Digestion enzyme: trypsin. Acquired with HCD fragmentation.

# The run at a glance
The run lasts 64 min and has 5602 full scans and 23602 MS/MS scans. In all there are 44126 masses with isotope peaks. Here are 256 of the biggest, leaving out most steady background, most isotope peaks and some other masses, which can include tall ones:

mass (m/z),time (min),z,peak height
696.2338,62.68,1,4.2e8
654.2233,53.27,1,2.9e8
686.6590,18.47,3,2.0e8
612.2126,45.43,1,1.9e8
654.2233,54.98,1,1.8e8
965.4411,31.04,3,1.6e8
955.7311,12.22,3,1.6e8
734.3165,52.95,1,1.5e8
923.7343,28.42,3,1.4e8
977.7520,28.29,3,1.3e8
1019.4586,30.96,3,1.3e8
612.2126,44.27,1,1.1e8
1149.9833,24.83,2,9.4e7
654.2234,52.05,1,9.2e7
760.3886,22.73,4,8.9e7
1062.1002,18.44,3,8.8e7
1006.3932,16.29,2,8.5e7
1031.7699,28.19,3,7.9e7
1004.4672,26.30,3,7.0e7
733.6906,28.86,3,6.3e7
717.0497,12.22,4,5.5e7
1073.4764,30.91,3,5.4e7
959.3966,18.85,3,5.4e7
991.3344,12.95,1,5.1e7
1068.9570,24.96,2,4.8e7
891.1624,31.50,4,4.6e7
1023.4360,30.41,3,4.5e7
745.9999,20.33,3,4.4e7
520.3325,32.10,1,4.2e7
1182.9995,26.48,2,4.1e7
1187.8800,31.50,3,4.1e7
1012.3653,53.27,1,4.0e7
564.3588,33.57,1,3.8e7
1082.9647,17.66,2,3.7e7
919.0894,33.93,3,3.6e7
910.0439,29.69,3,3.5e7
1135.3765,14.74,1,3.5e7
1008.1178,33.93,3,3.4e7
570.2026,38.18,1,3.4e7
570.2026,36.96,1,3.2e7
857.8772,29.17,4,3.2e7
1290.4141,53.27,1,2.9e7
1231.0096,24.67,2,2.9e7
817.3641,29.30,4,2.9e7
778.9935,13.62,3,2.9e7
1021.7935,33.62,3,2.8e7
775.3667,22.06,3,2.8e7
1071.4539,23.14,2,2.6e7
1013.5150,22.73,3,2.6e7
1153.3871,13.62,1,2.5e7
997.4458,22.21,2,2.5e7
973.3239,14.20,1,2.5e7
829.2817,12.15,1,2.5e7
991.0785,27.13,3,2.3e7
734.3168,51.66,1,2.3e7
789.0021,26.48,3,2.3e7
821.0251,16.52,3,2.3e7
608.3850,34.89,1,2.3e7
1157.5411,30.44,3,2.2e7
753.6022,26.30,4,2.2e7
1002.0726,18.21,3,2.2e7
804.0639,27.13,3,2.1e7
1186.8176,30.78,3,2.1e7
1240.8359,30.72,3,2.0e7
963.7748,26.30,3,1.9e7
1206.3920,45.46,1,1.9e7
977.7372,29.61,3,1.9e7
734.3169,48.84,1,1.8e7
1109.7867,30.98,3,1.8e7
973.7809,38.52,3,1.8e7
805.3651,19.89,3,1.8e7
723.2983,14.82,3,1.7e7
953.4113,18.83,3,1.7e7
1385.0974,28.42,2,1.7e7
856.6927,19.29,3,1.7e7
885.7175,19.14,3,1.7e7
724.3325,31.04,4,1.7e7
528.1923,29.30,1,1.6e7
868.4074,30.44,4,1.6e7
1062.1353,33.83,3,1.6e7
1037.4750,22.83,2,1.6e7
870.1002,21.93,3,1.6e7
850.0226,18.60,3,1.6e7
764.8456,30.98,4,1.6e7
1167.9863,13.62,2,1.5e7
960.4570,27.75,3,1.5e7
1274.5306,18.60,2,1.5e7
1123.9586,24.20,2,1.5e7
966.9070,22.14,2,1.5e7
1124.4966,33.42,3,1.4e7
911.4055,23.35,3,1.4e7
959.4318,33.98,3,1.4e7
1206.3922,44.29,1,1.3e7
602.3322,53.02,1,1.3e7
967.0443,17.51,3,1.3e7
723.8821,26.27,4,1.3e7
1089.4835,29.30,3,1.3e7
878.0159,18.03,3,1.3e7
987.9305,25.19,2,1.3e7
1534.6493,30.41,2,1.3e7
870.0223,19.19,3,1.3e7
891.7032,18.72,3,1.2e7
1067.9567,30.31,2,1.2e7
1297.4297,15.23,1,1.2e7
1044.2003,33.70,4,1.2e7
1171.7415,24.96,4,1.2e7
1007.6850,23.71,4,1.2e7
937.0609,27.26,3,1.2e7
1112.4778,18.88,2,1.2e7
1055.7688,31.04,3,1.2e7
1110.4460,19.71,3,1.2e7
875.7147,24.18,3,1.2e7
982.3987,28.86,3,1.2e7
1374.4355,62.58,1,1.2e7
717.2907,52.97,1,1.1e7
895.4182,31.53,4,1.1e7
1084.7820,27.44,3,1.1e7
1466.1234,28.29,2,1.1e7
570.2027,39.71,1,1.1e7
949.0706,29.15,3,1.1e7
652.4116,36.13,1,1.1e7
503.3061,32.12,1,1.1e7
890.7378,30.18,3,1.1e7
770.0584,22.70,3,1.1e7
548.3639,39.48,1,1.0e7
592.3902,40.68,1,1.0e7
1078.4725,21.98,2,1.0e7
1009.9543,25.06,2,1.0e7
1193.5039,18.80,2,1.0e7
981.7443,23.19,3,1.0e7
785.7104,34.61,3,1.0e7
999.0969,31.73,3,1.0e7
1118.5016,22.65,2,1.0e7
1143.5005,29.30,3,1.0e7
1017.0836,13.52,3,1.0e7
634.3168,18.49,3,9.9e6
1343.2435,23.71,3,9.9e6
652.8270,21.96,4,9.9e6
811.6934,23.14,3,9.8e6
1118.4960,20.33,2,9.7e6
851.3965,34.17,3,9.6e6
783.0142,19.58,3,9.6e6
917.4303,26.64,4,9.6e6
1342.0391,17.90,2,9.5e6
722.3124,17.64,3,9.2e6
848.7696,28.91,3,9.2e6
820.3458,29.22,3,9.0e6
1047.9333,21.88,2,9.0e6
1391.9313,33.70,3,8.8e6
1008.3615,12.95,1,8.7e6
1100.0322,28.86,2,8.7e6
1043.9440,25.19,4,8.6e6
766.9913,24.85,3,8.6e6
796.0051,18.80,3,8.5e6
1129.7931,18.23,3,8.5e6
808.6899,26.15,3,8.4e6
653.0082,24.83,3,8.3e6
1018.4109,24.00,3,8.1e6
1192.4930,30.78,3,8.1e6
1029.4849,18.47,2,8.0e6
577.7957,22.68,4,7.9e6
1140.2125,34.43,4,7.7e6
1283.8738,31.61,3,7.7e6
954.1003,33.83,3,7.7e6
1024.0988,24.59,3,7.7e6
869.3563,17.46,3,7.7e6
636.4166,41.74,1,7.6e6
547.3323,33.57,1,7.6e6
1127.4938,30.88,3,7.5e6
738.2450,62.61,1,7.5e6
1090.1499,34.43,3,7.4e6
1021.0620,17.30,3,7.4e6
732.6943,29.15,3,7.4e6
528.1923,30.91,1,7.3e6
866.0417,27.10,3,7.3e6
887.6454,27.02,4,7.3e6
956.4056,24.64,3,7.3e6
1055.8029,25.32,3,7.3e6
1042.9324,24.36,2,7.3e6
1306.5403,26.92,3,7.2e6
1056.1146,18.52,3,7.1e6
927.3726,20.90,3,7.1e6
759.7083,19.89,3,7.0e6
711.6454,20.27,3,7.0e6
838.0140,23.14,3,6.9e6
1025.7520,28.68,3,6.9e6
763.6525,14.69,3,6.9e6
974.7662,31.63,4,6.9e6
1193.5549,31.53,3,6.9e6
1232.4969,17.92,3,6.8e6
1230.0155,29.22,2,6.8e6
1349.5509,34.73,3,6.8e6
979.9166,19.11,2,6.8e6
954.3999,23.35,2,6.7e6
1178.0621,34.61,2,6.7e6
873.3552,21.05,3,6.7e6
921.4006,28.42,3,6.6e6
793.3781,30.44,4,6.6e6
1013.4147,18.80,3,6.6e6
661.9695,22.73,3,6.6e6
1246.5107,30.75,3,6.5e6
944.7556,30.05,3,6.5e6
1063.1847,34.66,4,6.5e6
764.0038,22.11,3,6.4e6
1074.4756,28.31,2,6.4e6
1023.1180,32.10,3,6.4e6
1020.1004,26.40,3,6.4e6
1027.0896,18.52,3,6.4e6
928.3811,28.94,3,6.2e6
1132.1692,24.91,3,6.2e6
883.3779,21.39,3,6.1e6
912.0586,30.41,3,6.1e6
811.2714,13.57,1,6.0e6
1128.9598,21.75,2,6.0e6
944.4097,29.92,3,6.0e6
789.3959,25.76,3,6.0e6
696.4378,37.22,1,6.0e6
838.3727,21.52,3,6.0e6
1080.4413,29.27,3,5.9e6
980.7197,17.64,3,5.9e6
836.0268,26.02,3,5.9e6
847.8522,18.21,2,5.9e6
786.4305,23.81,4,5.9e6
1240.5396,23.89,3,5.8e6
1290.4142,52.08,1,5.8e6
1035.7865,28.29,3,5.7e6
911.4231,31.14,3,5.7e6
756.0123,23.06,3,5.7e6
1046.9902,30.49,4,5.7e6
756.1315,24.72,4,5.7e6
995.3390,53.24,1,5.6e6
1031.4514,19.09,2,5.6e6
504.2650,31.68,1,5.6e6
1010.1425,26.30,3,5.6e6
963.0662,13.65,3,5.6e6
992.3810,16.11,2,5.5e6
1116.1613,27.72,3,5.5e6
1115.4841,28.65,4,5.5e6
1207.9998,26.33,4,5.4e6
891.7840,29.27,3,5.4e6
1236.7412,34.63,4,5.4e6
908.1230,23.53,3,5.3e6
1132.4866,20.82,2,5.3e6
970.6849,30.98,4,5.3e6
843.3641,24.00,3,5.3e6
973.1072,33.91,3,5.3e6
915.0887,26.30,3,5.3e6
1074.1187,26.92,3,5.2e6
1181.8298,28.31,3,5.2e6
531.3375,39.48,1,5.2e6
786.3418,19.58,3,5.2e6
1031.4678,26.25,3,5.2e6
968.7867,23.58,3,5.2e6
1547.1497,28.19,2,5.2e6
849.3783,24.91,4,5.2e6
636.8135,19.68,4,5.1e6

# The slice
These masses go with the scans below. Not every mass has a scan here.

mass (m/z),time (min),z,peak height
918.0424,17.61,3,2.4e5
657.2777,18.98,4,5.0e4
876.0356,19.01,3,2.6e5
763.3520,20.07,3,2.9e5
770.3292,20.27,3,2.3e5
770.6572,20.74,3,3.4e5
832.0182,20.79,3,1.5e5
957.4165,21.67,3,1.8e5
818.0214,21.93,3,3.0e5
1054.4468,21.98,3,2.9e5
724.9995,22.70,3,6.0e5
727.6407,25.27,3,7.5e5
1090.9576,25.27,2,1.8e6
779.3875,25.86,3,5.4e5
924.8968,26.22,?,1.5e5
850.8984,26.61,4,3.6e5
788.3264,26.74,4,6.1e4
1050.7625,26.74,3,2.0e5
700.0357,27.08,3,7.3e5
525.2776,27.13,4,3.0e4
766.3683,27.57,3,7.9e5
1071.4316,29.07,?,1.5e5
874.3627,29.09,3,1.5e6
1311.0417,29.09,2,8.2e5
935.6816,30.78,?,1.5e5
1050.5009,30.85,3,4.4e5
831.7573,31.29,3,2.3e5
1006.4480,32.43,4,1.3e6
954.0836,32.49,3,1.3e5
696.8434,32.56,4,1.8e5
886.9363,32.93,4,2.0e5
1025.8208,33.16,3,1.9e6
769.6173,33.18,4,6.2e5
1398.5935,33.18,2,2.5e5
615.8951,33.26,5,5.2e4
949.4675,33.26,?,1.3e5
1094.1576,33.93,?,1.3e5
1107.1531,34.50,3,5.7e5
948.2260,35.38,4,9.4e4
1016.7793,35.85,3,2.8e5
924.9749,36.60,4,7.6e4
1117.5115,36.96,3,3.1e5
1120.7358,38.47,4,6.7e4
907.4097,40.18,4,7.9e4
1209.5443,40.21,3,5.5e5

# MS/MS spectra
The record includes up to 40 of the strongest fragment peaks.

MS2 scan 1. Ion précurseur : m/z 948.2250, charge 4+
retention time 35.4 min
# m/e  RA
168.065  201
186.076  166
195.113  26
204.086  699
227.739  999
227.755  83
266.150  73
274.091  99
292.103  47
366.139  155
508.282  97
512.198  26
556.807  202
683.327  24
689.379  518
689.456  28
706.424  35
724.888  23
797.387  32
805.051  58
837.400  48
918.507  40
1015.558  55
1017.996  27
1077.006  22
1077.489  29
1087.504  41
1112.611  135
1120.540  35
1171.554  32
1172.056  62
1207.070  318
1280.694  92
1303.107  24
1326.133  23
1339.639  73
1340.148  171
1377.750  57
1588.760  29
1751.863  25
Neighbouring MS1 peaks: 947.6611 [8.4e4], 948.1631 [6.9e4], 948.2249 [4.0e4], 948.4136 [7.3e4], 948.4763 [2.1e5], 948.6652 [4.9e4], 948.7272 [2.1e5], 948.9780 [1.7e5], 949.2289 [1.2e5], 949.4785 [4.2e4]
Likeliest peptide: GGGGGGGTKPAPPEPDYRPPAPC[Carbamidomethyl]PAAPPAPPPDILAAYR
Match probability: 90%
Assignments: y6 (706.424) | y8 (918.507) | y9 (1015.558) | y9^2+ (508.282) | y10 (1112.611) | y10^2+ (556.807) | y12 (1280.694) | y13 (1377.750) | y13^2+ (689.379) | y14^2+ (724.888) | b11 (797.387) | b14 (1120.540) | b23^2+ (1087.504) | b25^2+ (1171.554) | b26^2+ (1207.070) | b26^3+ (805.051) | b27^3+ (837.400) | b29^2+ (1339.639) | internal PAP (266.150) | b25^2+ isotope (1172.056) | b29^2+ isotope (1340.148)

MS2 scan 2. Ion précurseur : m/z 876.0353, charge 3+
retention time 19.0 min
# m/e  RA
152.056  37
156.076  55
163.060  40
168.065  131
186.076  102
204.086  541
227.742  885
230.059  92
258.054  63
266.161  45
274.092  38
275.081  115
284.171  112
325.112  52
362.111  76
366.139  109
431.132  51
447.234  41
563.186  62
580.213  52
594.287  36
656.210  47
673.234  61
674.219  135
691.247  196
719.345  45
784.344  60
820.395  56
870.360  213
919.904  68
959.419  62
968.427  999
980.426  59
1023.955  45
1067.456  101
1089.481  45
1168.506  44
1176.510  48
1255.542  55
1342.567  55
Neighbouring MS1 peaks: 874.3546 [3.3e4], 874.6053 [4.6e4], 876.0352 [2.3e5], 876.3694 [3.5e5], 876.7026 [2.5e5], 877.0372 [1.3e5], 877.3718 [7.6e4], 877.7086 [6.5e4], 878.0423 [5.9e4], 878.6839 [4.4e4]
Likeliest peptide: C[Carbamidomethyl]NSSNQPPSSGPASSTSC[Carbamidomethyl]TGNTYHK
Match probability: 99%
Assignments: y2 (284.171) | y3 (447.234) | y6 (719.345) | y7 (820.395) | y8 (980.426) | y9 (1067.456) | y10 (1168.506) | y11 (1255.542) | y12 (1342.567) | y15^2+ (784.344) | y18^2+ (919.904) | y19^2+ (968.427) | y21^2+ (1089.481) | y23^2+ (1176.510) | b2 (275.081) | b3 (362.111) | b5 (563.186) | b6 (691.247) | y2-H2O (266.161) | y19-H2O^2+ (959.419) | b2-NH3 (258.054) | b4-H2O (431.132) | b6-H2O (673.234) | b6-NH3 (674.219) | parent-NH3^3+ (870.360)

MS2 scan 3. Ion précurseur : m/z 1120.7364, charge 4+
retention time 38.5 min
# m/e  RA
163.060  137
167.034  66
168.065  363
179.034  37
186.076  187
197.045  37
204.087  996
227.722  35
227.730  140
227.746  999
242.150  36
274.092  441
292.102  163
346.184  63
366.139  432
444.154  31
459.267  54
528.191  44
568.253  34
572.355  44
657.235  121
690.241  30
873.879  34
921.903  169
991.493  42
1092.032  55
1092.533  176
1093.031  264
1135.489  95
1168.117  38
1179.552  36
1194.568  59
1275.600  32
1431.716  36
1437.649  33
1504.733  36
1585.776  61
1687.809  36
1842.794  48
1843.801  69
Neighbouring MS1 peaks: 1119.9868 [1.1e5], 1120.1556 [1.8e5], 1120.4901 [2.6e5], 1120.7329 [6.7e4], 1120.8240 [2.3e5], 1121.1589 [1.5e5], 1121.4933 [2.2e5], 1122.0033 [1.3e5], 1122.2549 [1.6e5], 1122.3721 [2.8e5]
Likeliest peptide: QC[Carbamidomethyl]AC[Carbamidomethyl]AEDQVLDADGVTC[Carbamidomethyl]LANPSYVPPPQC[Carbamidomethyl]QPGEFAC[Carbamidomethyl]ANNR
Match probability: 60%
Also possible: none of these (40%)
Assignments: y10 (1135.489) | y10^2+ (568.253) | y16 (1842.794) | y16^2+ (921.903) | y16 isotope (1843.801)

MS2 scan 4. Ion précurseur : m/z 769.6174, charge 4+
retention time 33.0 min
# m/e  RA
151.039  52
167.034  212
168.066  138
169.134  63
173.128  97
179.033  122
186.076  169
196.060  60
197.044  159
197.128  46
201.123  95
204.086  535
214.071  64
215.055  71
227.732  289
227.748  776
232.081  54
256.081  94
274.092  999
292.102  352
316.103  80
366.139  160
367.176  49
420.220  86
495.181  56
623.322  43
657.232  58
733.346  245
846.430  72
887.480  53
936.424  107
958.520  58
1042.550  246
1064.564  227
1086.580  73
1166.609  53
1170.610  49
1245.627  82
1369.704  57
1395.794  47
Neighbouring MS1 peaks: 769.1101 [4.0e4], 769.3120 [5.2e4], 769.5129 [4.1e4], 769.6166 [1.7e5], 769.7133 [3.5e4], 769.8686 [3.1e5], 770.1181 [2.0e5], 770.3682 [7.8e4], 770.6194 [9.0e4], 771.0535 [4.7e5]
Likeliest peptide: TVLTGTSVQAQPVLPTDSASR + O-linked sugar of composition HexNAc1Hex1NeuAc2 (+947.323 Da) (site open)
Match probability: 90%
Assignments: y4 (420.220) | y7 (733.346) | y7^2+ (367.176) | y8 (846.430) | y10 (1042.550) | y11 (1170.610) | y13 (1369.704) | b2 (201.123) | b9 (887.480) | b10 (958.520) | b11 (1086.580) | b14 (1395.794) | b12-NH3 (1166.609) | a2 (173.128) | ox HexNAc-2H2O (168.066) | ox HexNAc-H2O (186.076) | ox HexNAc (204.086) | ox NeuAc-H2O (274.092) | ox NeuAc (292.102) | ox HexHexNAc (366.139) | ox HexHexNAcNeuAc (657.232) | Y0^2+ (1064.564) | internal PV-CO (169.134) | internal PV (197.128)

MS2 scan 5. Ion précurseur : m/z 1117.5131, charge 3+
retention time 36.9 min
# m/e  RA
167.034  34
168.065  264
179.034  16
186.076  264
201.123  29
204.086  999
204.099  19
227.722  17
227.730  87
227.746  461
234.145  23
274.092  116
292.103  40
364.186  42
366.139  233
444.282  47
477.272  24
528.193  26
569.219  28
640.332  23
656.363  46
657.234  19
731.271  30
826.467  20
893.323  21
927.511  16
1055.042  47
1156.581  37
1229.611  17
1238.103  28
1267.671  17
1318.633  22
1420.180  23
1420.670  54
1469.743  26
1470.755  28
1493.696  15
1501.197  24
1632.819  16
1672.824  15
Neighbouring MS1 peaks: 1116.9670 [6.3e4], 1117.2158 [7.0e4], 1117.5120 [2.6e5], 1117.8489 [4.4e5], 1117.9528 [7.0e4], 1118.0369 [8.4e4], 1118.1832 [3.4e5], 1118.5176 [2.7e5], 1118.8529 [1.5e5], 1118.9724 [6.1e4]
Likeliest peptide: TVYLYPNQTGLPDPLSK carrying about 1445 Da of N-glycan of unsettled composition
Match probability: 90%
Assignments: y2 (234.145) | y4 (444.282) | y6 (656.363) | y8 (826.467) | y9 (927.511) | b2 (201.123) | b3 (364.186) | b4 (477.272) | b5 (640.332) | ox HexNAc-2H2O (168.065) | ox HexNAc-H2O (186.076) | ox HexNAc (204.086) | ox HexHexNAc (366.139) | ox Hex2HexNAc (528.193) | Y1^2+ (1055.042) | Y2^2+ (1156.581) | Y2+Fuc^2+ (1229.611) | Y4^2+ (1318.633)

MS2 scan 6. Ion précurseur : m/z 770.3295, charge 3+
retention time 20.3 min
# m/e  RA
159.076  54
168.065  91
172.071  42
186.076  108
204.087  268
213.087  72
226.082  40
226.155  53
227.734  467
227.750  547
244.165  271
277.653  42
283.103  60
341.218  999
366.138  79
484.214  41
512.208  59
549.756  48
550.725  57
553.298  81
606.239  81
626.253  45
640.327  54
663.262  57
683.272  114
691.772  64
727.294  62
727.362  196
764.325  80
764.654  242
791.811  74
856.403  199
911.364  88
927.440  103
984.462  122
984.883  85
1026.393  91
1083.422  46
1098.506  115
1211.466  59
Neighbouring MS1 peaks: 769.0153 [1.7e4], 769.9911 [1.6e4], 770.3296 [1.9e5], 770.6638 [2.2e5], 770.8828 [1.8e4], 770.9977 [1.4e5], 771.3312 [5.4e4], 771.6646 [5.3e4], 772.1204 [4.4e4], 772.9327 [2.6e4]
Likeliest peptide: ASSEHNGPMDGQNGAESSPDPPK
Match probability: 99%
Assignments: y2 (244.165) | y3 (341.218) | y5 (553.298) | y6 (640.327) | y7 (727.362) | y8 (856.403) | y9 (927.440) | y10 (984.462) | y11 (1098.506) | y11^2+ (549.756) | b2 (159.076) | b5 (512.208) | b6 (626.253) | b7 (683.272) | b9 (911.364) | b10 (1026.393) | b11 (1083.422) | b12 (1211.466) | b12^2+ (606.239) | b13^2+ (663.262) | b14^2+ (691.772) | b15^2+ (727.294) | b16^2+ (791.811) | b20^2+ (984.883) | y2-H2O (226.155) | a5 (484.214) | parent-H2O^3+ (764.325) | parent-NH3^3+ (764.654) | internal NG (172.071) | internal PD (213.087)

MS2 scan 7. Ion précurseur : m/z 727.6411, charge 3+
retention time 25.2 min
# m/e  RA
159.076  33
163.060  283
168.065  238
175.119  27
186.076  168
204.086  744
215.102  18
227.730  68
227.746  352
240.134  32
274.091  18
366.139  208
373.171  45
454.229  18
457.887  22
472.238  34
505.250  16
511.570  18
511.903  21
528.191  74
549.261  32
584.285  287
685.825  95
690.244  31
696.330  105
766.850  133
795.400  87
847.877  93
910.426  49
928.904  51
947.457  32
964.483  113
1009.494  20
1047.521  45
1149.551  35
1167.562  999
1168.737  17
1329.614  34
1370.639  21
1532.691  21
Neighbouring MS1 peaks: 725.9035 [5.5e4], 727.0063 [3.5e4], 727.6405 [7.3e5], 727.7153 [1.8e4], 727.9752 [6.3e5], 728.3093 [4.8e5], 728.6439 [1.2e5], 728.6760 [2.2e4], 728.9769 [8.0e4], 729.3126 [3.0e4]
Likeliest peptide: ASVDVFGN[Glycan:HexNAc2Hex5]R
Match probability: 90%
Assignments: y1 (175.119) | b2 (159.076) | b4 (373.171) | b5 (472.238) | b3-H2O (240.134) | b5-H2O (454.229) | ox HexNAc-2H2O (168.065) | ox HexNAc-H2O (186.076) | ox HexNAc (204.086) | ox HexHexNAc (366.139) | Y3^3+ (511.570) | ox Hex2HexNAc (528.191) | Y1^2+ (584.285) | Y2^2+ (685.825) | Y3^2+ (766.850) | Y4^2+ (847.877) | Y5^2+ (928.904) | Y0 (964.483) | Y1 (1167.562) | Y2 (1370.639) | Y3 (1532.691) | internal VD (215.102) | Y3^3+ isotope (511.903)

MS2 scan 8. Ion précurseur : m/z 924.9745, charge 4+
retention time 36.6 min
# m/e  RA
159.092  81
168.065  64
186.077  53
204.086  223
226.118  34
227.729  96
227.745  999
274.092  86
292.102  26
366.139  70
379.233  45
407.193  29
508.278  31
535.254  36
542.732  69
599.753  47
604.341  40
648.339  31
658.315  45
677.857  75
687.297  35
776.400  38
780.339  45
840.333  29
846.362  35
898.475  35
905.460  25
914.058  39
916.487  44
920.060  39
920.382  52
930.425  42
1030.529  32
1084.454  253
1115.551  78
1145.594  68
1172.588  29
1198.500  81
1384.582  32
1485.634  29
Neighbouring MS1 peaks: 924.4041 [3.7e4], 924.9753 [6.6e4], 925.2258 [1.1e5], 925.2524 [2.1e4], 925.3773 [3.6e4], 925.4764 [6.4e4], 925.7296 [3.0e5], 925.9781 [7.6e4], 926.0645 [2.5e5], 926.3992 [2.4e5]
Likeliest peptide: QPPPLAPQSPQGGVLGGGSSNQQQQIQLQQLQMEK
Match probability: 90%
Assignments: y3 (407.193) | y4 (535.254) | y5 (648.339) | y6 (776.400) | y9 (1145.594) | y20^2+ (1115.551) | b2 (226.118) | b6 (604.341) | b9 (916.487) | b9-H2O (898.475)
Apparently also in the isolation window: TSQQNVSNASEGSTWNPFDDDNFSK [z=3] - b6 (658.315) | y7 (840.333) | b9 (930.425) | y9 (1084.454) | y10 (1198.500) | y11 (1384.582) | y12 (1485.634)

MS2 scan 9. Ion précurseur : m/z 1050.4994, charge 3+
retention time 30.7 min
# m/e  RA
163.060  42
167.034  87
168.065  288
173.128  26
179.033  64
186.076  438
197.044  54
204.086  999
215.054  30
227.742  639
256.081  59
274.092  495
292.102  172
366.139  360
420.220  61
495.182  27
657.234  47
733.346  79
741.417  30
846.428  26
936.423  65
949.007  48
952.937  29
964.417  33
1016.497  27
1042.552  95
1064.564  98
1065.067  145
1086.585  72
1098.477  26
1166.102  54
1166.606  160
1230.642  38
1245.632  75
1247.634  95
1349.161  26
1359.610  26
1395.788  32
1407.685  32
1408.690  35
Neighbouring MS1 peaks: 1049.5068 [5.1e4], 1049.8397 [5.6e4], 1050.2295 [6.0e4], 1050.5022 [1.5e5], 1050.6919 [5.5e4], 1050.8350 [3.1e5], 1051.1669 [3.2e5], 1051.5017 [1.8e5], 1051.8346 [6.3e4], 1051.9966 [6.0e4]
Likeliest peptide: none found

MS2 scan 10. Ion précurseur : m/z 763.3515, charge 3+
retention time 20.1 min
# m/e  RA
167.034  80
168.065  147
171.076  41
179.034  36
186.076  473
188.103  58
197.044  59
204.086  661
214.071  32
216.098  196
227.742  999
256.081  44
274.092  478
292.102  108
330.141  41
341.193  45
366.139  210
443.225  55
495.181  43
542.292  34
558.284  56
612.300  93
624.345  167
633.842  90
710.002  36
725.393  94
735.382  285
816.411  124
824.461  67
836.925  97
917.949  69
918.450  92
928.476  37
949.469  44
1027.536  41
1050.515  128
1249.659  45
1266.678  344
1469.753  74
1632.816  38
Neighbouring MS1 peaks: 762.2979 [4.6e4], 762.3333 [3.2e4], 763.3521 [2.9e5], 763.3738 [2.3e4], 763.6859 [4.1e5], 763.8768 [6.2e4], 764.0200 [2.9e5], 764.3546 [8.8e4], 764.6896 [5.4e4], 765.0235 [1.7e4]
Likeliest peptide: NTNLVTPSVGHK + O-linked sugar of composition HexNAc2Hex2NeuAc1 (+1021.360 Da) (site open)
Match probability: 90%
Assignments: y3 (341.193) | y6 (624.345) | y7 (725.393) | y8 (824.461) | b2 (216.098) | b3 (330.141) | b4 (443.225) | b5 (542.292) | a2 (188.103) | ox HexNAc-2H2O (168.065) | ox HexNAc-H2O (186.076) | ox HexNAc (204.086) | ox NeuAc-H2O (274.092) | ox NeuAc (292.102) | ox HexHexNAc (366.139) | Y0^2+ (633.842) | Y1^2+ (735.382) | Y0 (1266.678) | Y1 (1469.753)

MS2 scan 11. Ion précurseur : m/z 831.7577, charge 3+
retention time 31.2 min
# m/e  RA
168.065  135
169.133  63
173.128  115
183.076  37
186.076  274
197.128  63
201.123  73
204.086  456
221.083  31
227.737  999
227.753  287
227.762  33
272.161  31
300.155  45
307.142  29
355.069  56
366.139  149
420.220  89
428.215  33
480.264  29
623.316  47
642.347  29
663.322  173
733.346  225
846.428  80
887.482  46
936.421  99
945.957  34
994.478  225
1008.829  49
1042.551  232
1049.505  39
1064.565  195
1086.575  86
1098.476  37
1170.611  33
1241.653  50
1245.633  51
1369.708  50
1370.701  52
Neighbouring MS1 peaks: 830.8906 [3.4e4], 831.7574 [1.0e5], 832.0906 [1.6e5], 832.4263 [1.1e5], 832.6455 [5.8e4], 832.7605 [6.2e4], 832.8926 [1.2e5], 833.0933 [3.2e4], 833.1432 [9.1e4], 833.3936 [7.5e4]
Likeliest peptide: TVLTGTSVQAQPVLPTDSASR + O-linked sugar of composition HexNAc1Hex1 (+365.132 Da) (site open)
Match probability: 90%
Assignments: y4 (420.220) | y7 (733.346) | y8 (846.428) | y10 (1042.551) | y11 (1170.611) | y12 (1241.653) | y13 (1369.708) | b2 (201.123) | b9 (887.482) | b11 (1086.575) | b7-H2O (642.347) | a2 (173.128) | ox HexNAc-2H2O (168.065) | ox HexNAc-H2O (186.076) | ox HexNAc (204.086) | ox HexHexNAc (366.139) | Y0^2+ (1064.565) | internal PV-CO (169.133) | internal PV (197.128) | internal LTG (272.161) | y13 isotope (1370.701)

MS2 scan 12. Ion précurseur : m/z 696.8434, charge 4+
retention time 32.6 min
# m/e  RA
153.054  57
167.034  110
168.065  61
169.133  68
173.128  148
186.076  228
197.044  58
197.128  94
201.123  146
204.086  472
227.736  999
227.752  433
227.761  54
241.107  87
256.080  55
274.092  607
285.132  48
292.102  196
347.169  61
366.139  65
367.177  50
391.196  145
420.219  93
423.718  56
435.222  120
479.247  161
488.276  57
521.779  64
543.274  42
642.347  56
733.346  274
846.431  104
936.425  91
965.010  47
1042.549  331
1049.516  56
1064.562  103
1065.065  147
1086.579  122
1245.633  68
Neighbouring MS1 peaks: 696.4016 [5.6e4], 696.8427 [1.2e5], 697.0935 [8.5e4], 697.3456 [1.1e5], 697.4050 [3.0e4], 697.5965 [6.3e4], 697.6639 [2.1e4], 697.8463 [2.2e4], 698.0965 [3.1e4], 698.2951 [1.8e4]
Likeliest peptide: unknown

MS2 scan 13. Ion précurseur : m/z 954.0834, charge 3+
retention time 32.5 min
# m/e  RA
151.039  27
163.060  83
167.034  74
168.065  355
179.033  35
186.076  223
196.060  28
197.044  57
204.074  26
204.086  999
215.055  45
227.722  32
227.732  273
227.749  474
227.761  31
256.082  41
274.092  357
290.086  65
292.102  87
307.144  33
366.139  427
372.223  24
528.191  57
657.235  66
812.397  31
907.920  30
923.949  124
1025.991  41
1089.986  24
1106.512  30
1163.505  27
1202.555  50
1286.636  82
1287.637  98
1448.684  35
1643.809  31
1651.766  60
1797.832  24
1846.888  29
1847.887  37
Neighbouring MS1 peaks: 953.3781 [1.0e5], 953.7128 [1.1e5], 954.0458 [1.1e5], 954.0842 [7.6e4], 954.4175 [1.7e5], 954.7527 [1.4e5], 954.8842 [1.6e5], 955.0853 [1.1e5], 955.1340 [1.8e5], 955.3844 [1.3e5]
Likeliest peptide: LTNISTAMSGVYVC[Carbamidomethyl]K plus an N-glycan near 1216 Da; its composition is open
Match probability: 90%
Assignments: y2 (307.144) | y7 (812.397) | y11 (1202.555) | ox HexNAc-2H2O (168.065) | ox HexNAc-H2O (186.076) | ox HexNAc (204.086) | ox HexHexNAc (366.139) | ox Hex2HexNAc (528.191) | Y1^2+ (923.949) | Y3^2+ (1106.512) | Y0 (1643.809) | Y1 (1846.888) | Y1 isotope (1847.887)

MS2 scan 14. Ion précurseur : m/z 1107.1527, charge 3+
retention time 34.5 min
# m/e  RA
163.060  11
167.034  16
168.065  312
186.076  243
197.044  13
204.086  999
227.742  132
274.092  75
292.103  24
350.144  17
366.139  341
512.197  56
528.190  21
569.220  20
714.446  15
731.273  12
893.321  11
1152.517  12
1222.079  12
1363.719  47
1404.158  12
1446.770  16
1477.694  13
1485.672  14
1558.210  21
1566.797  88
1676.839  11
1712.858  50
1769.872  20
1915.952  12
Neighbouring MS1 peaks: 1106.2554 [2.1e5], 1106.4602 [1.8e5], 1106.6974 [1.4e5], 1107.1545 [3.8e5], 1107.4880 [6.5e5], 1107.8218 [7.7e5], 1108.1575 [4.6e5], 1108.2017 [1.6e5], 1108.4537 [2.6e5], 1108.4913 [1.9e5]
Likeliest peptide: unknown

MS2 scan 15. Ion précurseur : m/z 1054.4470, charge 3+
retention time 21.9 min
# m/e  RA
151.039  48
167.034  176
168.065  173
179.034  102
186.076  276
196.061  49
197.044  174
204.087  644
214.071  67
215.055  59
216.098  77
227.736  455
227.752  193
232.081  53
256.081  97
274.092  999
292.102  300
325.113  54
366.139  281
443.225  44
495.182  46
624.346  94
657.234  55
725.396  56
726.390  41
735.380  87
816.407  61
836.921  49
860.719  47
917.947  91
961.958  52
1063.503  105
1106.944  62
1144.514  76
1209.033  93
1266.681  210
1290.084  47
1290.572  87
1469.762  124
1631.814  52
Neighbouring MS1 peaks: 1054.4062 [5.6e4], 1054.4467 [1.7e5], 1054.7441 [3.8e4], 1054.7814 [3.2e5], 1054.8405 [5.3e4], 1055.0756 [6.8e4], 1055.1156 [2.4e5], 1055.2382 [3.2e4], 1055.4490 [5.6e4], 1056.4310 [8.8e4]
Likeliest peptide: no confident match

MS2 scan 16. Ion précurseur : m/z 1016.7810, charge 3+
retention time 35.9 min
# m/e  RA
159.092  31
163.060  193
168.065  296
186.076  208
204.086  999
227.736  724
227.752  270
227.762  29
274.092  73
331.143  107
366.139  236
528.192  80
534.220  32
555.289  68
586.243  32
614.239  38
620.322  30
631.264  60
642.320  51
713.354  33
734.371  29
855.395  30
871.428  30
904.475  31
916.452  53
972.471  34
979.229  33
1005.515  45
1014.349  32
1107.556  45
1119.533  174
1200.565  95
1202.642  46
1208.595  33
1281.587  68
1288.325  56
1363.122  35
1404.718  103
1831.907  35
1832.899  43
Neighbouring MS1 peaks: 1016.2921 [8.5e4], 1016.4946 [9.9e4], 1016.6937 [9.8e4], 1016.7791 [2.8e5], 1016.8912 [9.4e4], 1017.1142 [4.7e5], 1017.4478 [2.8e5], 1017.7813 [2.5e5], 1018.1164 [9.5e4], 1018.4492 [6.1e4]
Likeliest peptide: LGC[Carbamidomethyl]WNPVTGLN[Glycan:HexNAc2Hex5]GSLTDK
Match probability: 90%
Assignments: y6 (620.322) | y7 (734.371) | y9 (904.475) | y10 (1005.515) | b3 (331.143) | b5 (631.264) | b5-NH3 (614.239) | ox HexNAc-2H2O (168.065) | ox HexNAc-H2O (186.076) | ox HexNAc (204.086) | ox HexHexNAc (366.139) | ox Hex2HexNAc (528.192) | Y0^2+ (916.452) | Y2^2+ (1119.533) | Y3^2+ (1200.565) | Y4^2+ (1281.587) | Y0 (1831.907) | W immonium (159.092) | Y0 isotope (1832.899)

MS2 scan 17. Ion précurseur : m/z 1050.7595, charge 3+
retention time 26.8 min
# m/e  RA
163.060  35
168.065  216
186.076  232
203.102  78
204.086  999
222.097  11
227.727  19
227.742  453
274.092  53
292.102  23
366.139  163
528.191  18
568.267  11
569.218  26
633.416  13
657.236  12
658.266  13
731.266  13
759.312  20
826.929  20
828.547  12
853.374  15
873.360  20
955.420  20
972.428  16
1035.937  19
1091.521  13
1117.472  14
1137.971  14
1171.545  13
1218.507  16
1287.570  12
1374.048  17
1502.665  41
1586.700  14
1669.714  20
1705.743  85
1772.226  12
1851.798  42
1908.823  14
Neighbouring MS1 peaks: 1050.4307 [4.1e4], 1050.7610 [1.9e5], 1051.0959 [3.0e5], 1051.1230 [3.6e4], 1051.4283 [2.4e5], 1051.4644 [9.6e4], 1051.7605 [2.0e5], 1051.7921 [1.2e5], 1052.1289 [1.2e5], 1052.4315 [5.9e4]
Likeliest peptide: NTTDVVNTMC[Carbamidomethyl]GYK with an N-glycan of about 1648 Da, composition not settled
Match probability: 90%
Assignments: y5 (658.266) | y6 (759.312) | y7 (873.360) | y8 (972.428) | y11 (1287.570) | ox HexNAc-2H2O (168.065) | ox HexNAc-H2O (186.076) | ox HexNAc (204.086) | ox HexHexNAc (366.139) | ox Hex2HexNAc (528.191) | Y1^2+ (853.374) | Y3^2+ (1035.937) | Y0 (1502.665) | Y1 (1705.743) | Y1+Fuc (1851.798) | Y2 (1908.823) | internal TT (203.102)

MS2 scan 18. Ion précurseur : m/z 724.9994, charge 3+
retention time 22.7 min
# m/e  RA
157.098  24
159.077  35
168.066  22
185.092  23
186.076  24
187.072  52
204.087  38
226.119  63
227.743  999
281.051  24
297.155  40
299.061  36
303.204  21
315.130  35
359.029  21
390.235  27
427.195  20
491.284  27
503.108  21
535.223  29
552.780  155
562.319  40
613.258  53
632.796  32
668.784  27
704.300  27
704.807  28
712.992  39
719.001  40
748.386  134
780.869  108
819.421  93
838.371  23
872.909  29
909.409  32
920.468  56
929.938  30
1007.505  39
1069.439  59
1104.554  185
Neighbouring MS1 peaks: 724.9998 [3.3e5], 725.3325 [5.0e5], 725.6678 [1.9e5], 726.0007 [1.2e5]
Likeliest peptide: GEQGGPSPQAC[Carbamidomethyl]PSTAGEATSGVK
Match probability: 99%
Assignments: y3 (303.204) | y4 (390.235) | y5 (491.284) | y6 (562.319) | y8 (748.386) | y9 (819.421) | y10 (920.468) | y11 (1007.505) | y12 (1104.554) | y12^2+ (552.780) | y13^2+ (632.796) | y16^2+ (780.869) | y18^2+ (872.909) | y20^2+ (929.938) | b2 (187.072) | b3 (315.130) | b7 (613.258) | b9 (838.371) | b10 (909.409) | b11 (1069.439) | a2 (159.077) | parent-H2O^3+ (719.001) | internal GV (157.098) | internal PS (185.092) | internal PQ (226.119) | internal PQA (297.155)

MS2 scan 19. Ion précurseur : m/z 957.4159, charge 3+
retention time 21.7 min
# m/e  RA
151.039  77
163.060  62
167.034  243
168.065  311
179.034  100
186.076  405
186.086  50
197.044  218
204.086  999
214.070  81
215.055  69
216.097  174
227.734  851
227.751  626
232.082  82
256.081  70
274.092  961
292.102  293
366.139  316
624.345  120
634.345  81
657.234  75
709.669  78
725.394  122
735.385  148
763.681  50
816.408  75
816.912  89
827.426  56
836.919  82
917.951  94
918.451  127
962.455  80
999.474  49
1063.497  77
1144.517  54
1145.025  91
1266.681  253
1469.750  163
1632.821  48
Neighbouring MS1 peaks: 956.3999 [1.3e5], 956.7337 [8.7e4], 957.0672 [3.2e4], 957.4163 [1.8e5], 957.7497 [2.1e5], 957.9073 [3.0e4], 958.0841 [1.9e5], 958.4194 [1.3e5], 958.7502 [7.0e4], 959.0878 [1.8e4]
Likeliest peptide: unassigned

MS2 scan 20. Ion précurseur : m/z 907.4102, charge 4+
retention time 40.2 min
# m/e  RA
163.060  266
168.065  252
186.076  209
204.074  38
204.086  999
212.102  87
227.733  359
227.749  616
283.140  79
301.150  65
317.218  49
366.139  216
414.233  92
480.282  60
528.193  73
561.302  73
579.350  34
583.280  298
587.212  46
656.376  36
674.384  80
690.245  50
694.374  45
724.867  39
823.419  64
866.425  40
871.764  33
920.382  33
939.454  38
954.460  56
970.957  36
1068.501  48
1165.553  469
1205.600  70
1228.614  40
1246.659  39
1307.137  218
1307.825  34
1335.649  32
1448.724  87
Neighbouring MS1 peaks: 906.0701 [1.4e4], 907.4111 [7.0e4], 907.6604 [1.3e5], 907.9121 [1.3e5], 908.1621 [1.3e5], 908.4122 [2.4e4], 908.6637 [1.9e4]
Likeliest peptide: ATQLFIN[Glycan:HexNAc2Hex5]QTDIPNMEDVYAVK
Match probability: 90%
Assignments: y3 (317.218) | y4 (480.282) | y5 (579.350) | y6 (694.374) | y7 (823.419) | y8 (954.460) | y9 (1068.501) | y10 (1165.553) | y10^2+ (583.280) | b3 (301.150) | b4 (414.233) | b5 (561.302) | b6 (674.384) | b3-H2O (283.140) | b6-H2O (656.376) | b11-NH3 (1228.614) | ox HexNAc-2H2O (168.065) | ox HexNAc-H2O (186.076) | ox HexNAc (204.086) | ox HexHexNAc (366.139) | ox Hex2HexNAc (528.193) | Y1^3+ (871.764) | Y2^3+ (939.454) | Y0^2+ (1205.600) | Y1^2+ (1307.137) | internal PN (212.102) | internal PNMED (587.212)

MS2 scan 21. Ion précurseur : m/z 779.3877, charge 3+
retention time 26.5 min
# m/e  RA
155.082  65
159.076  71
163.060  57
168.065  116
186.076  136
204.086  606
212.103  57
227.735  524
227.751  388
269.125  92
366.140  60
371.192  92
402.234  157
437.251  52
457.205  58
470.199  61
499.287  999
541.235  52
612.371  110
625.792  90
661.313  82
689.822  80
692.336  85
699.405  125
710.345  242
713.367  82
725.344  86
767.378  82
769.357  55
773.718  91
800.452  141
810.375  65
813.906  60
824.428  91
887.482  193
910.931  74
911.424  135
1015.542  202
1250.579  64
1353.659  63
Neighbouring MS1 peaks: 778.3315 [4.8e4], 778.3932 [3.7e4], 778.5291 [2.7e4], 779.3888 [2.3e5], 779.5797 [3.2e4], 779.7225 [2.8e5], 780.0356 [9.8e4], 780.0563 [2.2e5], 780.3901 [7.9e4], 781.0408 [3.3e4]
Likeliest peptide: TGSPGGPGVGGSPGGGAAGASTSLPPSAK
Match probability: 90%
Assignments: y4 (402.234) | y5 (499.287) | y6 (612.371) | y7 (699.405) | y8 (800.452) | y9 (887.482) | y11 (1015.542) | y17^2+ (713.367) | y20^2+ (813.906) | b2 (159.076) | b6 (457.205) | b9 (710.345) | b12 (911.424) | b17 (1250.579) | b9-H2O (692.336) | parent-NH3^3+ (773.718) | internal PG (155.082) | internal PGG (212.103) | internal GGPG (269.125)

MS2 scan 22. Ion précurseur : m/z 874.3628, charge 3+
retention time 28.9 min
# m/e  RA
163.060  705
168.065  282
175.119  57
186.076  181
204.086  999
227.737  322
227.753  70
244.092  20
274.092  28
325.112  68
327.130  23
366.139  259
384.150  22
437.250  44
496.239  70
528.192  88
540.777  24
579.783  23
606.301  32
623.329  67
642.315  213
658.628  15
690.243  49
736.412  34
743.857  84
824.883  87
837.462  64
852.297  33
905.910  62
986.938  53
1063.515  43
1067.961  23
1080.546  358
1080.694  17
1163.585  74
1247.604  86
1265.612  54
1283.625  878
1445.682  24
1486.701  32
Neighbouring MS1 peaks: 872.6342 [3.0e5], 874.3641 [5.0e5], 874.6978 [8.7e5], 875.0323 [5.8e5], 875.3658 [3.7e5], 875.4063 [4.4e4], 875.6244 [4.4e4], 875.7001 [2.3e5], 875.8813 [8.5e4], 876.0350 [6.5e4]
Likeliest peptide: N[Glycan:HexNAc2Hex7]ETIWYVR
Match probability: 90%
Assignments: y1 (175.119) | y3 (437.250) | y4 (623.329) | y5 (736.412) | y6 (837.462) | b2 (244.092) | y4-NH3 (606.301) | b3-H2O (327.130) | ox HexNAc-2H2O (168.065) | ox HexNAc-H2O (186.076) | ox HexNAc (204.086) | ox HexHexNAc (366.139) | Y2^3+ (496.239) | ox Hex2HexNAc (528.192) | Y0^2+ (540.777) | Y1^2+ (642.315) | Y2^2+ (743.857) | Y3^2+ (824.883) | Y4^2+ (905.910) | Y5^2+ (986.938) | Y0 (1080.546) | Y1 (1283.625) | Y2 (1486.701)

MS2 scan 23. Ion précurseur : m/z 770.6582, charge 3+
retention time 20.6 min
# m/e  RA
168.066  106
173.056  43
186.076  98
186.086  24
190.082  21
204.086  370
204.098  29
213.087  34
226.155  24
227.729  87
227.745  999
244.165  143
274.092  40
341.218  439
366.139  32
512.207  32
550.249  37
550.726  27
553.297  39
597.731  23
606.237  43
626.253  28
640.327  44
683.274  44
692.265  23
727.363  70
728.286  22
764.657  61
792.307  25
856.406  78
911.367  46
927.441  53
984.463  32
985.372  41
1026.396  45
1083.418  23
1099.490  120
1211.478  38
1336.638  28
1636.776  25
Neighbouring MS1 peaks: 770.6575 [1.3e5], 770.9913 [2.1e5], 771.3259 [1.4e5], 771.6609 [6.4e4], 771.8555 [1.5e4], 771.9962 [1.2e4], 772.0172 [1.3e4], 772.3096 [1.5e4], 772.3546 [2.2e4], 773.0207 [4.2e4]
Relative to scan 6, the neutral mass is about 0.99 Da heavier. Recurring here: that scan's y2, y3, y5, y6, y7, y8, y9 and y10. Moved by the same mass, divided by the ion's charge: that scan's b14^2+ to 692.265, b16^2+ to 792.307, b20^2+ to 985.372, y11 to 1099.490, y11^2+ to 550.249.
Likeliest peptide: ASSEHNGPMDGQN[Deamidated]GAESSPDPPK
Match probability: 99%
Assignments: y2 (244.165) | y3 (341.218) | y5 (553.297) | y6 (640.327) | y7 (727.363) | y8 (856.406) | y9 (927.441) | y10 (984.463) | y11 (1099.490) | y11^2+ (550.249) | b5 (512.207) | b6 (626.253) | b7 (683.274) | b9 (911.367) | b10 (1026.396) | b11 (1083.418) | b12 (1211.478) | b12^2+ (606.237) | b14^2+ (692.265) | b16^2+ (792.307) | b20^2+ (985.372) | y2-H2O (226.155) | b12-NH3^2+ (597.731) | parent-H2O^3+ (764.657) | internal DG (173.056) | internal GQ (186.086) | internal PD (213.087)

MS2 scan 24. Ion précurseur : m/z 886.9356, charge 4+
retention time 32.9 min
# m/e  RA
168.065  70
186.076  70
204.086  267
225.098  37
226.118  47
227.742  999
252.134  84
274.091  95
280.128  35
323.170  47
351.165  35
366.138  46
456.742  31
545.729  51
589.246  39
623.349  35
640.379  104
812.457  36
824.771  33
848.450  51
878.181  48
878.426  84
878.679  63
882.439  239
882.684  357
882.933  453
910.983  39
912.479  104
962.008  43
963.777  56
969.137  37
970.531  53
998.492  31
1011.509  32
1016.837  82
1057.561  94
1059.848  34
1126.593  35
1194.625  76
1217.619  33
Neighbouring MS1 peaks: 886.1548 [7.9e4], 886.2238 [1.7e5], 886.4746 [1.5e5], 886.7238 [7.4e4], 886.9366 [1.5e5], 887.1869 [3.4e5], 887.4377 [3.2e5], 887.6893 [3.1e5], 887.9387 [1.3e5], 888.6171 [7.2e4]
Likeliest peptide: QPAAEGSGSDAHSVESLTAQNLSLHSGTATPPLTGR
Match probability: 90%
Assignments: y6 (640.379) | y8 (812.457) | y10 (970.531) | y11 (1057.561) | y12 (1194.625) | y18^2+ (910.983) | y31^3+ (1016.837) | y32^3+ (1059.848) | b2 (226.118) | y6-NH3 (623.349) | b3-NH3 (280.128) | b4-NH3 (351.165) | b12-H2O^2+ (545.729) | b13-H2O^2+ (589.246) | parent-H2O^4+ (882.439) | parent-NH3^4+ (882.684) | parent-NH3^4+ isotope (882.933)

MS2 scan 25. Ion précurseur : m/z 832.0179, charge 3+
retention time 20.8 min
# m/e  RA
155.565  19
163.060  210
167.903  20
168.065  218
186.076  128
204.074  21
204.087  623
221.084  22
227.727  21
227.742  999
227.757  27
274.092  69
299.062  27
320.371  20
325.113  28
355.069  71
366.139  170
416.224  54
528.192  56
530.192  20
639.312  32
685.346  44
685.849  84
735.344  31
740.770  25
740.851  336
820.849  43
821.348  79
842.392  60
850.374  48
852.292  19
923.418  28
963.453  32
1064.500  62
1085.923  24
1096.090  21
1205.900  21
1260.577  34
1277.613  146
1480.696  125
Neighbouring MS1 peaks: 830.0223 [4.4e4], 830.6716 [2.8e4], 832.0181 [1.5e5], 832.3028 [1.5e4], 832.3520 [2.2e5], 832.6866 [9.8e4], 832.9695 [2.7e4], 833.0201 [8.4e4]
Likeliest peptide: N[Glycan:HexNAc2Hex5]VTLDC[Carbamidomethyl]AQGTAK
Match probability: 90%
Assignments: y7 (735.344) | y8 (850.374) | y9 (963.453) | y10 (1064.500) | ox HexNAc-2H2O (168.065) | ox HexNAc-H2O (186.076) | ox HexNAc (204.087) | ox HexHexNAc (366.139) | ox Hex2HexNAc (528.192) | Y0^2+ (639.312) | Y1^2+ (740.851) | Y2^2+ (842.392) | Y3^2+ (923.418) | Y0 (1277.613) | Y1 (1480.696)

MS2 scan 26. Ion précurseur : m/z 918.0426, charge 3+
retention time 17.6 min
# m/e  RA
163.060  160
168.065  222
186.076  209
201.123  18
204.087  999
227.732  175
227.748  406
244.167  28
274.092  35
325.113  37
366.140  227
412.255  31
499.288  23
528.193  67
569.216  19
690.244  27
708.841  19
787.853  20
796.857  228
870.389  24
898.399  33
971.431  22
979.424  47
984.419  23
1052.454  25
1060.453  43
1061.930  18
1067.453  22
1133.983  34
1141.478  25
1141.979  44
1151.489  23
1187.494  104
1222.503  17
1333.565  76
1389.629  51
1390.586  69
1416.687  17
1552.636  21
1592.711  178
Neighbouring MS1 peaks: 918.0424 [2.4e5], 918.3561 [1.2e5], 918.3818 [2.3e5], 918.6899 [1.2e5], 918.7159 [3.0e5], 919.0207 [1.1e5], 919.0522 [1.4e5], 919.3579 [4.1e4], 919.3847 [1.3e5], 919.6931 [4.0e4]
Likeliest peptide: VETGEN[Glycan:HexNAc2Hex5Fuc1]C[Carbamidomethyl]TSPAPK
Match probability: 90%
Assignments: y2 (244.167) | y4 (412.255) | y5 (499.288) | y10 (1060.453) | a2 (201.123) | ox HexNAc-2H2O (168.065) | ox HexNAc-H2O (186.076) | ox HexNAc (204.087) | ox HexHexNAc (366.140) | ox Hex2HexNAc (528.193) | Y1^2+ (796.857) | Y2^2+ (898.399) | Y2+Fuc^2+ (971.431) | Y3^2+ (979.424) | Y5^2+ (1141.478) | Y0 (1389.629) | Y1 (1592.711) | Y5^2+ isotope (1141.979)

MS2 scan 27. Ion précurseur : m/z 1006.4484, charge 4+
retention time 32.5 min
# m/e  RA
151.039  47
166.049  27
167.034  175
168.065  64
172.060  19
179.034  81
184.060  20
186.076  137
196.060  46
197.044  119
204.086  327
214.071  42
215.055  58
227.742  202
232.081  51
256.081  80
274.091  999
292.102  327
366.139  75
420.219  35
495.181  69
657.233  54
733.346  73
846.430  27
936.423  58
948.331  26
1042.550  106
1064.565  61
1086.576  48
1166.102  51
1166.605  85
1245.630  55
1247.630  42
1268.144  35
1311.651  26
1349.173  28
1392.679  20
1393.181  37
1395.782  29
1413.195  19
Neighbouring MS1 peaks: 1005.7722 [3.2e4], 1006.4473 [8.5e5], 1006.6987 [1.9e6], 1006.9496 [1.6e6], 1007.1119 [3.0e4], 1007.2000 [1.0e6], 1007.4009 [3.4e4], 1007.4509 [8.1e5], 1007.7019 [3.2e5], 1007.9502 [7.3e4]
Likeliest peptide: unidentified

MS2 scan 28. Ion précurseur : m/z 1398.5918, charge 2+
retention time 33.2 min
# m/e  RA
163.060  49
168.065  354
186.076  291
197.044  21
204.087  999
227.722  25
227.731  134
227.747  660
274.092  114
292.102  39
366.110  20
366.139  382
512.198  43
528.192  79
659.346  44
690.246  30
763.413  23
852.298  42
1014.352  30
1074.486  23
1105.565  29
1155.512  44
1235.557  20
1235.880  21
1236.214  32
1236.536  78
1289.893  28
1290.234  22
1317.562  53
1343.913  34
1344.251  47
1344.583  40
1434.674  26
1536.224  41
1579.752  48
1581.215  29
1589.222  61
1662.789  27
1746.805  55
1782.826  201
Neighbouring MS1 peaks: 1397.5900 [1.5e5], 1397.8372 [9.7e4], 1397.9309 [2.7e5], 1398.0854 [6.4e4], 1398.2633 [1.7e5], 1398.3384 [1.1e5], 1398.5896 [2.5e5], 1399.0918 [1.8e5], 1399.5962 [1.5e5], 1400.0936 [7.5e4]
Likeliest peptide: no peptide assigned

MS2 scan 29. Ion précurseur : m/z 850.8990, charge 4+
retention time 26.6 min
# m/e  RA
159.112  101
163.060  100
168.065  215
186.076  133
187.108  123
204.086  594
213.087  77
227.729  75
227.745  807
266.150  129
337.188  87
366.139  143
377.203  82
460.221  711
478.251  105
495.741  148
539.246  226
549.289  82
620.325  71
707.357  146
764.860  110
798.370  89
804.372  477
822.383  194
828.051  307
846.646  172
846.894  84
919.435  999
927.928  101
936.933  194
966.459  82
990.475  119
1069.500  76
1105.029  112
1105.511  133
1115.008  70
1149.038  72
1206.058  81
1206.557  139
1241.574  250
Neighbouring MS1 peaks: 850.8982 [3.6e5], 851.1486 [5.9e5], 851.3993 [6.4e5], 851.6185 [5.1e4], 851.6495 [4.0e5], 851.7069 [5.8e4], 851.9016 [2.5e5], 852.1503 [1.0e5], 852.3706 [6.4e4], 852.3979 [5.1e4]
Likeliest peptide: VSLGDSAQMPSAHHGPQATPPAASDAPDSAATTEK
Match probability: 90%
Assignments: y3 (377.203) | y4 (478.251) | y5 (549.289) | y6 (620.325) | y7 (707.357) | y8 (822.383) | y9 (919.435) | y9^2+ (460.221) | y10 (990.475) | y10^2+ (495.741) | y16^2+ (764.860) | b2 (187.108) | b19^2+ (936.933) | b22^2+ (1069.500) | b23^2+ (1105.029) | b25^2+ (1206.058) | b25^3+ (804.372) | b26^2+ (1241.574) | b26^3+ (828.051) | b19-H2O^2+ (927.928) | a2 (159.112) | parent-NH3^4+ (846.646) | internal PD (213.087) | internal PPA (266.150) | internal PPAA (337.188) | internal PPAASD (539.246) | parent-NH3^4+ isotope (846.894) | b25^2+ isotope (1206.557)

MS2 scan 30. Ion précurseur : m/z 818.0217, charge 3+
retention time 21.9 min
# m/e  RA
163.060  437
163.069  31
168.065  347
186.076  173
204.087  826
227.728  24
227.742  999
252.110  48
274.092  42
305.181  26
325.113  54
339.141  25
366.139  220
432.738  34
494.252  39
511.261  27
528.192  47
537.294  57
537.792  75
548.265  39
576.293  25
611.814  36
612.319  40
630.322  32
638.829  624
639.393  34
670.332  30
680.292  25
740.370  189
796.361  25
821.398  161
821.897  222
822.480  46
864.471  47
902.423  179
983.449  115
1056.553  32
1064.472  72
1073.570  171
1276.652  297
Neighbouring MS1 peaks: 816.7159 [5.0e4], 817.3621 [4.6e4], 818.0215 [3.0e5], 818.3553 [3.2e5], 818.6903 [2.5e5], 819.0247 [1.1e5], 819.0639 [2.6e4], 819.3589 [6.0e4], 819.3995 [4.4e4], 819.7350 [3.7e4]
Likeliest peptide: NHSLAFVGTK with an N-glycan of about 1378 Da, composition not settled
Match probability: 90%
Assignments: y3 (305.181) | y8 (822.480) | b2 (252.110) | b3 (339.141) | b6 (670.332) | ox HexNAc-2H2O (168.065) | ox HexNAc-H2O (186.076) | ox HexNAc (204.087) | ox HexHexNAc (366.139) | ox Hex2HexNAc (528.192) | Y0^2+ (537.294) | Y1^2+ (638.829) | Y2^2+ (740.370) | Y3^2+ (821.398) | Y4^2+ (902.423) | Y5^2+ (983.449) | Y0 (1073.570) | Y1 (1276.652) | Y0^2+ isotope (537.792) | Y3^2+ isotope (821.897)

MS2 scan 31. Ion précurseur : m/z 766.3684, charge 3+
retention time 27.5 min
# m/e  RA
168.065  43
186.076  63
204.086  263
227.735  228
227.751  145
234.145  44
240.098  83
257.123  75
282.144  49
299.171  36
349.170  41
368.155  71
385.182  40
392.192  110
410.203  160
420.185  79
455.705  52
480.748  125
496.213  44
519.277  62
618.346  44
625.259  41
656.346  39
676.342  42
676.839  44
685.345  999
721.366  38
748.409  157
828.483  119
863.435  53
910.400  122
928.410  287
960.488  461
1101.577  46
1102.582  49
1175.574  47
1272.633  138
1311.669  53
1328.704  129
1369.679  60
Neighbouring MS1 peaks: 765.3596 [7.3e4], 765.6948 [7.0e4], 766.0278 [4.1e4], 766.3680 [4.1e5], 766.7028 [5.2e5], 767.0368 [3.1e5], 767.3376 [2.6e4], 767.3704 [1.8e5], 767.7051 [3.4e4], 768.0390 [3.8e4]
Likeliest peptide: QQQQEQSAPPSQPDGQLQFR
Match probability: 90%
Assignments: y6 (748.409) | y7 (863.435) | y8 (960.488) | y8^2+ (480.748) | y10 (1175.574) | y11 (1272.633) | y12 (1369.679) | y12^2+ (685.345) | b2 (257.123) | b3 (385.182) | b8 (928.410) | y12-H2O^2+ (676.342) | y12-NH3^2+ (676.839) | b2-NH3 (240.098) | b3-NH3 (368.155) | b4-NH3 (496.213) | b5-NH3 (625.259) | b8-H2O (910.400) | internal PPS (282.144) | internal GQL (299.171) | internal PPSQ (410.203)

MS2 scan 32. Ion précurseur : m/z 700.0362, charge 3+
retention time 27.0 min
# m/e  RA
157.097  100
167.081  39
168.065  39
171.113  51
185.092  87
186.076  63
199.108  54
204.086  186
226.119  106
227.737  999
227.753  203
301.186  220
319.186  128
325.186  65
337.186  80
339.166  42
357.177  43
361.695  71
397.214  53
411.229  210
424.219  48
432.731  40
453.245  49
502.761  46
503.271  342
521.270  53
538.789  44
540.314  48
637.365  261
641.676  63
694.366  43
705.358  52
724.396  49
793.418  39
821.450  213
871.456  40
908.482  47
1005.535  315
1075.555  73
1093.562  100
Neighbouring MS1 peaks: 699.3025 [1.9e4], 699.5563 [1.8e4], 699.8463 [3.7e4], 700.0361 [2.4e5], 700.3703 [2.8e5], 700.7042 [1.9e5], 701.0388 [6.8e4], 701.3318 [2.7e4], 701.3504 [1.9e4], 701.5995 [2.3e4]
Likeliest peptide: GTPTPQVQAAAAPSPSPPAAPGK
Match probability: 90%
Assignments: y3 (301.186) | y6 (540.314) | y7 (637.365) | y7^2+ (319.186) | y8 (724.396) | y9 (821.450) | y9^2+ (411.229) | y10 (908.482) | y11 (1005.535) | y11^2+ (503.271) | y12^2+ (538.789) | y19^2+ (871.456) | b4 (357.177) | b12 (1093.562) | b4-H2O (339.166) | b12-H2O (1075.555) | internal PS-CO (157.097) | internal PS-H2O (167.081) | internal TP-CO (171.113) | internal PS (185.092) | internal TP (199.108) | internal PQ (226.119) | internal PQV (325.186) | internal PPAA (337.186) | internal PTPQ (424.219) | internal PQVQ (453.245) | internal PSPPAA (521.270)

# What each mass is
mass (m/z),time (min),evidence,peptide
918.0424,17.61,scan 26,VETGEN[Glycan:HexNAc2Hex5Fuc1]C[Carbamidomethyl]TSPAPK
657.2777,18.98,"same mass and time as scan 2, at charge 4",C[Carbamidomethyl]NSSNQPPSSGPASSTSC[Carbamidomethyl]TGNTYHK
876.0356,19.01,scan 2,C[Carbamidomethyl]NSSNQPPSSGPASSTSC[Carbamidomethyl]TGNTYHK
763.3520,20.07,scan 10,"NTNLVTPSVGHK and O-linked sugar of composition HexNAc2Hex2NeuAc1 (+1021.360 Da), position not fixed by the fragments"
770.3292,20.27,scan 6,ASSEHNGPMDGQNGAESSPDPPK
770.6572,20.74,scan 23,ASSEHNGPMDGQN[Deamidated]GAESSPDPPK
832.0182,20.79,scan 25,N[Glycan:HexNAc2Hex5]VTLDC[Carbamidomethyl]AQGTAK
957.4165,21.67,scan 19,unassigned
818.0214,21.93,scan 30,"NHSLAFVGTK with an N-glycan of about 1378 Da, composition not settled"
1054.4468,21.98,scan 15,unassigned
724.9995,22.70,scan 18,GEQGGPSPQAC[Carbamidomethyl]PSTAGEATSGVK
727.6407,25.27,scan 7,ASVDVFGN[Glycan:HexNAc2Hex5]R
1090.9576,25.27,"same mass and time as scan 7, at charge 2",ASVDVFGN[Glycan:HexNAc2Hex5]R
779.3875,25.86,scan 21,TGSPGGPGVGGSPGGGAAGASTSLPPSAK
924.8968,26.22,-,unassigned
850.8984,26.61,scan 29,VSLGDSAQMPSAHHGPQATPPAASDAPDSAATTEK
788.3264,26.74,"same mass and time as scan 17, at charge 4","NTTDVVNTMC[Carbamidomethyl]GYK with an N-glycan of about 1648 Da, composition not settled"
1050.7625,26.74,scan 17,"NTTDVVNTMC[Carbamidomethyl]GYK with an N-glycan of about 1648 Da, composition not settled"
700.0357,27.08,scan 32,GTPTPQVQAAAAPSPSPPAAPGK
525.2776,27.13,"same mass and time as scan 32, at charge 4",GTPTPQVQAAAAPSPSPPAAPGK
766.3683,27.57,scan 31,QQQQEQSAPPSQPDGQLQFR
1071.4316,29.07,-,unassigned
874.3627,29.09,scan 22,N[Glycan:HexNAc2Hex7]ETIWYVR
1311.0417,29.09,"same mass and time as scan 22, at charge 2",N[Glycan:HexNAc2Hex7]ETIWYVR
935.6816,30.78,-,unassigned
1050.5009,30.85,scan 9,unassigned
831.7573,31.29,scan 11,"TVLTGTSVQAQPVLPTDSASR, carrying O-linked sugar of composition HexNAc1Hex1 (+365.132 Da) at an undetermined site"
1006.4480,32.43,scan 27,unassigned
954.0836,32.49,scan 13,"LTNISTAMSGVYVC[Carbamidomethyl]K, glycosylated (about 1216 Da of glycan, composition uncertain)"
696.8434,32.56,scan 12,unassigned
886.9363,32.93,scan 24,QPAAEGSGSDAHSVESLTAQNLSLHSGTATPPLTGR
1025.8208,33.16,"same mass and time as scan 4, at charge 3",TVLTGTSVQAQPVLPTDSASR with O-linked sugar of composition HexNAc1Hex1NeuAc2 (+947.323 Da) (unlocalised)
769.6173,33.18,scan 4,"TVLTGTSVQAQPVLPTDSASR, carrying O-linked sugar of composition HexNAc1Hex1NeuAc2 (+947.323 Da) at an undetermined site"
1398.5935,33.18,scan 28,unassigned
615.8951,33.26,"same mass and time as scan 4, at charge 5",TVLTGTSVQAQPVLPTDSASR with O-linked sugar of composition HexNAc1Hex1NeuAc2 (+947.323 Da) (unlocalised)
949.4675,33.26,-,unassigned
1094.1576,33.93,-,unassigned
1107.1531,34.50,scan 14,unassigned
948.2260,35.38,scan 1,GGGGGGGTKPAPPEPDYRPPAPC[Carbamidomethyl]PAAPPAPPPDILAAYR
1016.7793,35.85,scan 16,LGC[Carbamidomethyl]WNPVTGLN[Glycan:HexNAc2Hex5]GSLTDK
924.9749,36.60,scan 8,QPPPLAPQSPQGGVLGGGSSNQQQQIQLQQLQMEK
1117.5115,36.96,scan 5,"TVYLYPNQTGLPDPLSK, glycosylated (about 1445 Da of glycan, composition uncertain)"
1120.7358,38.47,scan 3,QC[Carbamidomethyl]AC[Carbamidomethyl]AEDQVLDADGVTC[Carbamidomethyl]LANPSYVPPPQC[Carbamidomethyl]QPGEFAC[Carbamidomethyl]ANNR (uncertain)
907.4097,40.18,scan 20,ATQLFIN[Glycan:HexNAc2Hex5]QTDIPNMEDVYAVK
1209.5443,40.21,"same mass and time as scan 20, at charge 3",ATQLFIN[Glycan:HexNAc2Hex5]QTDIPNMEDVYAVK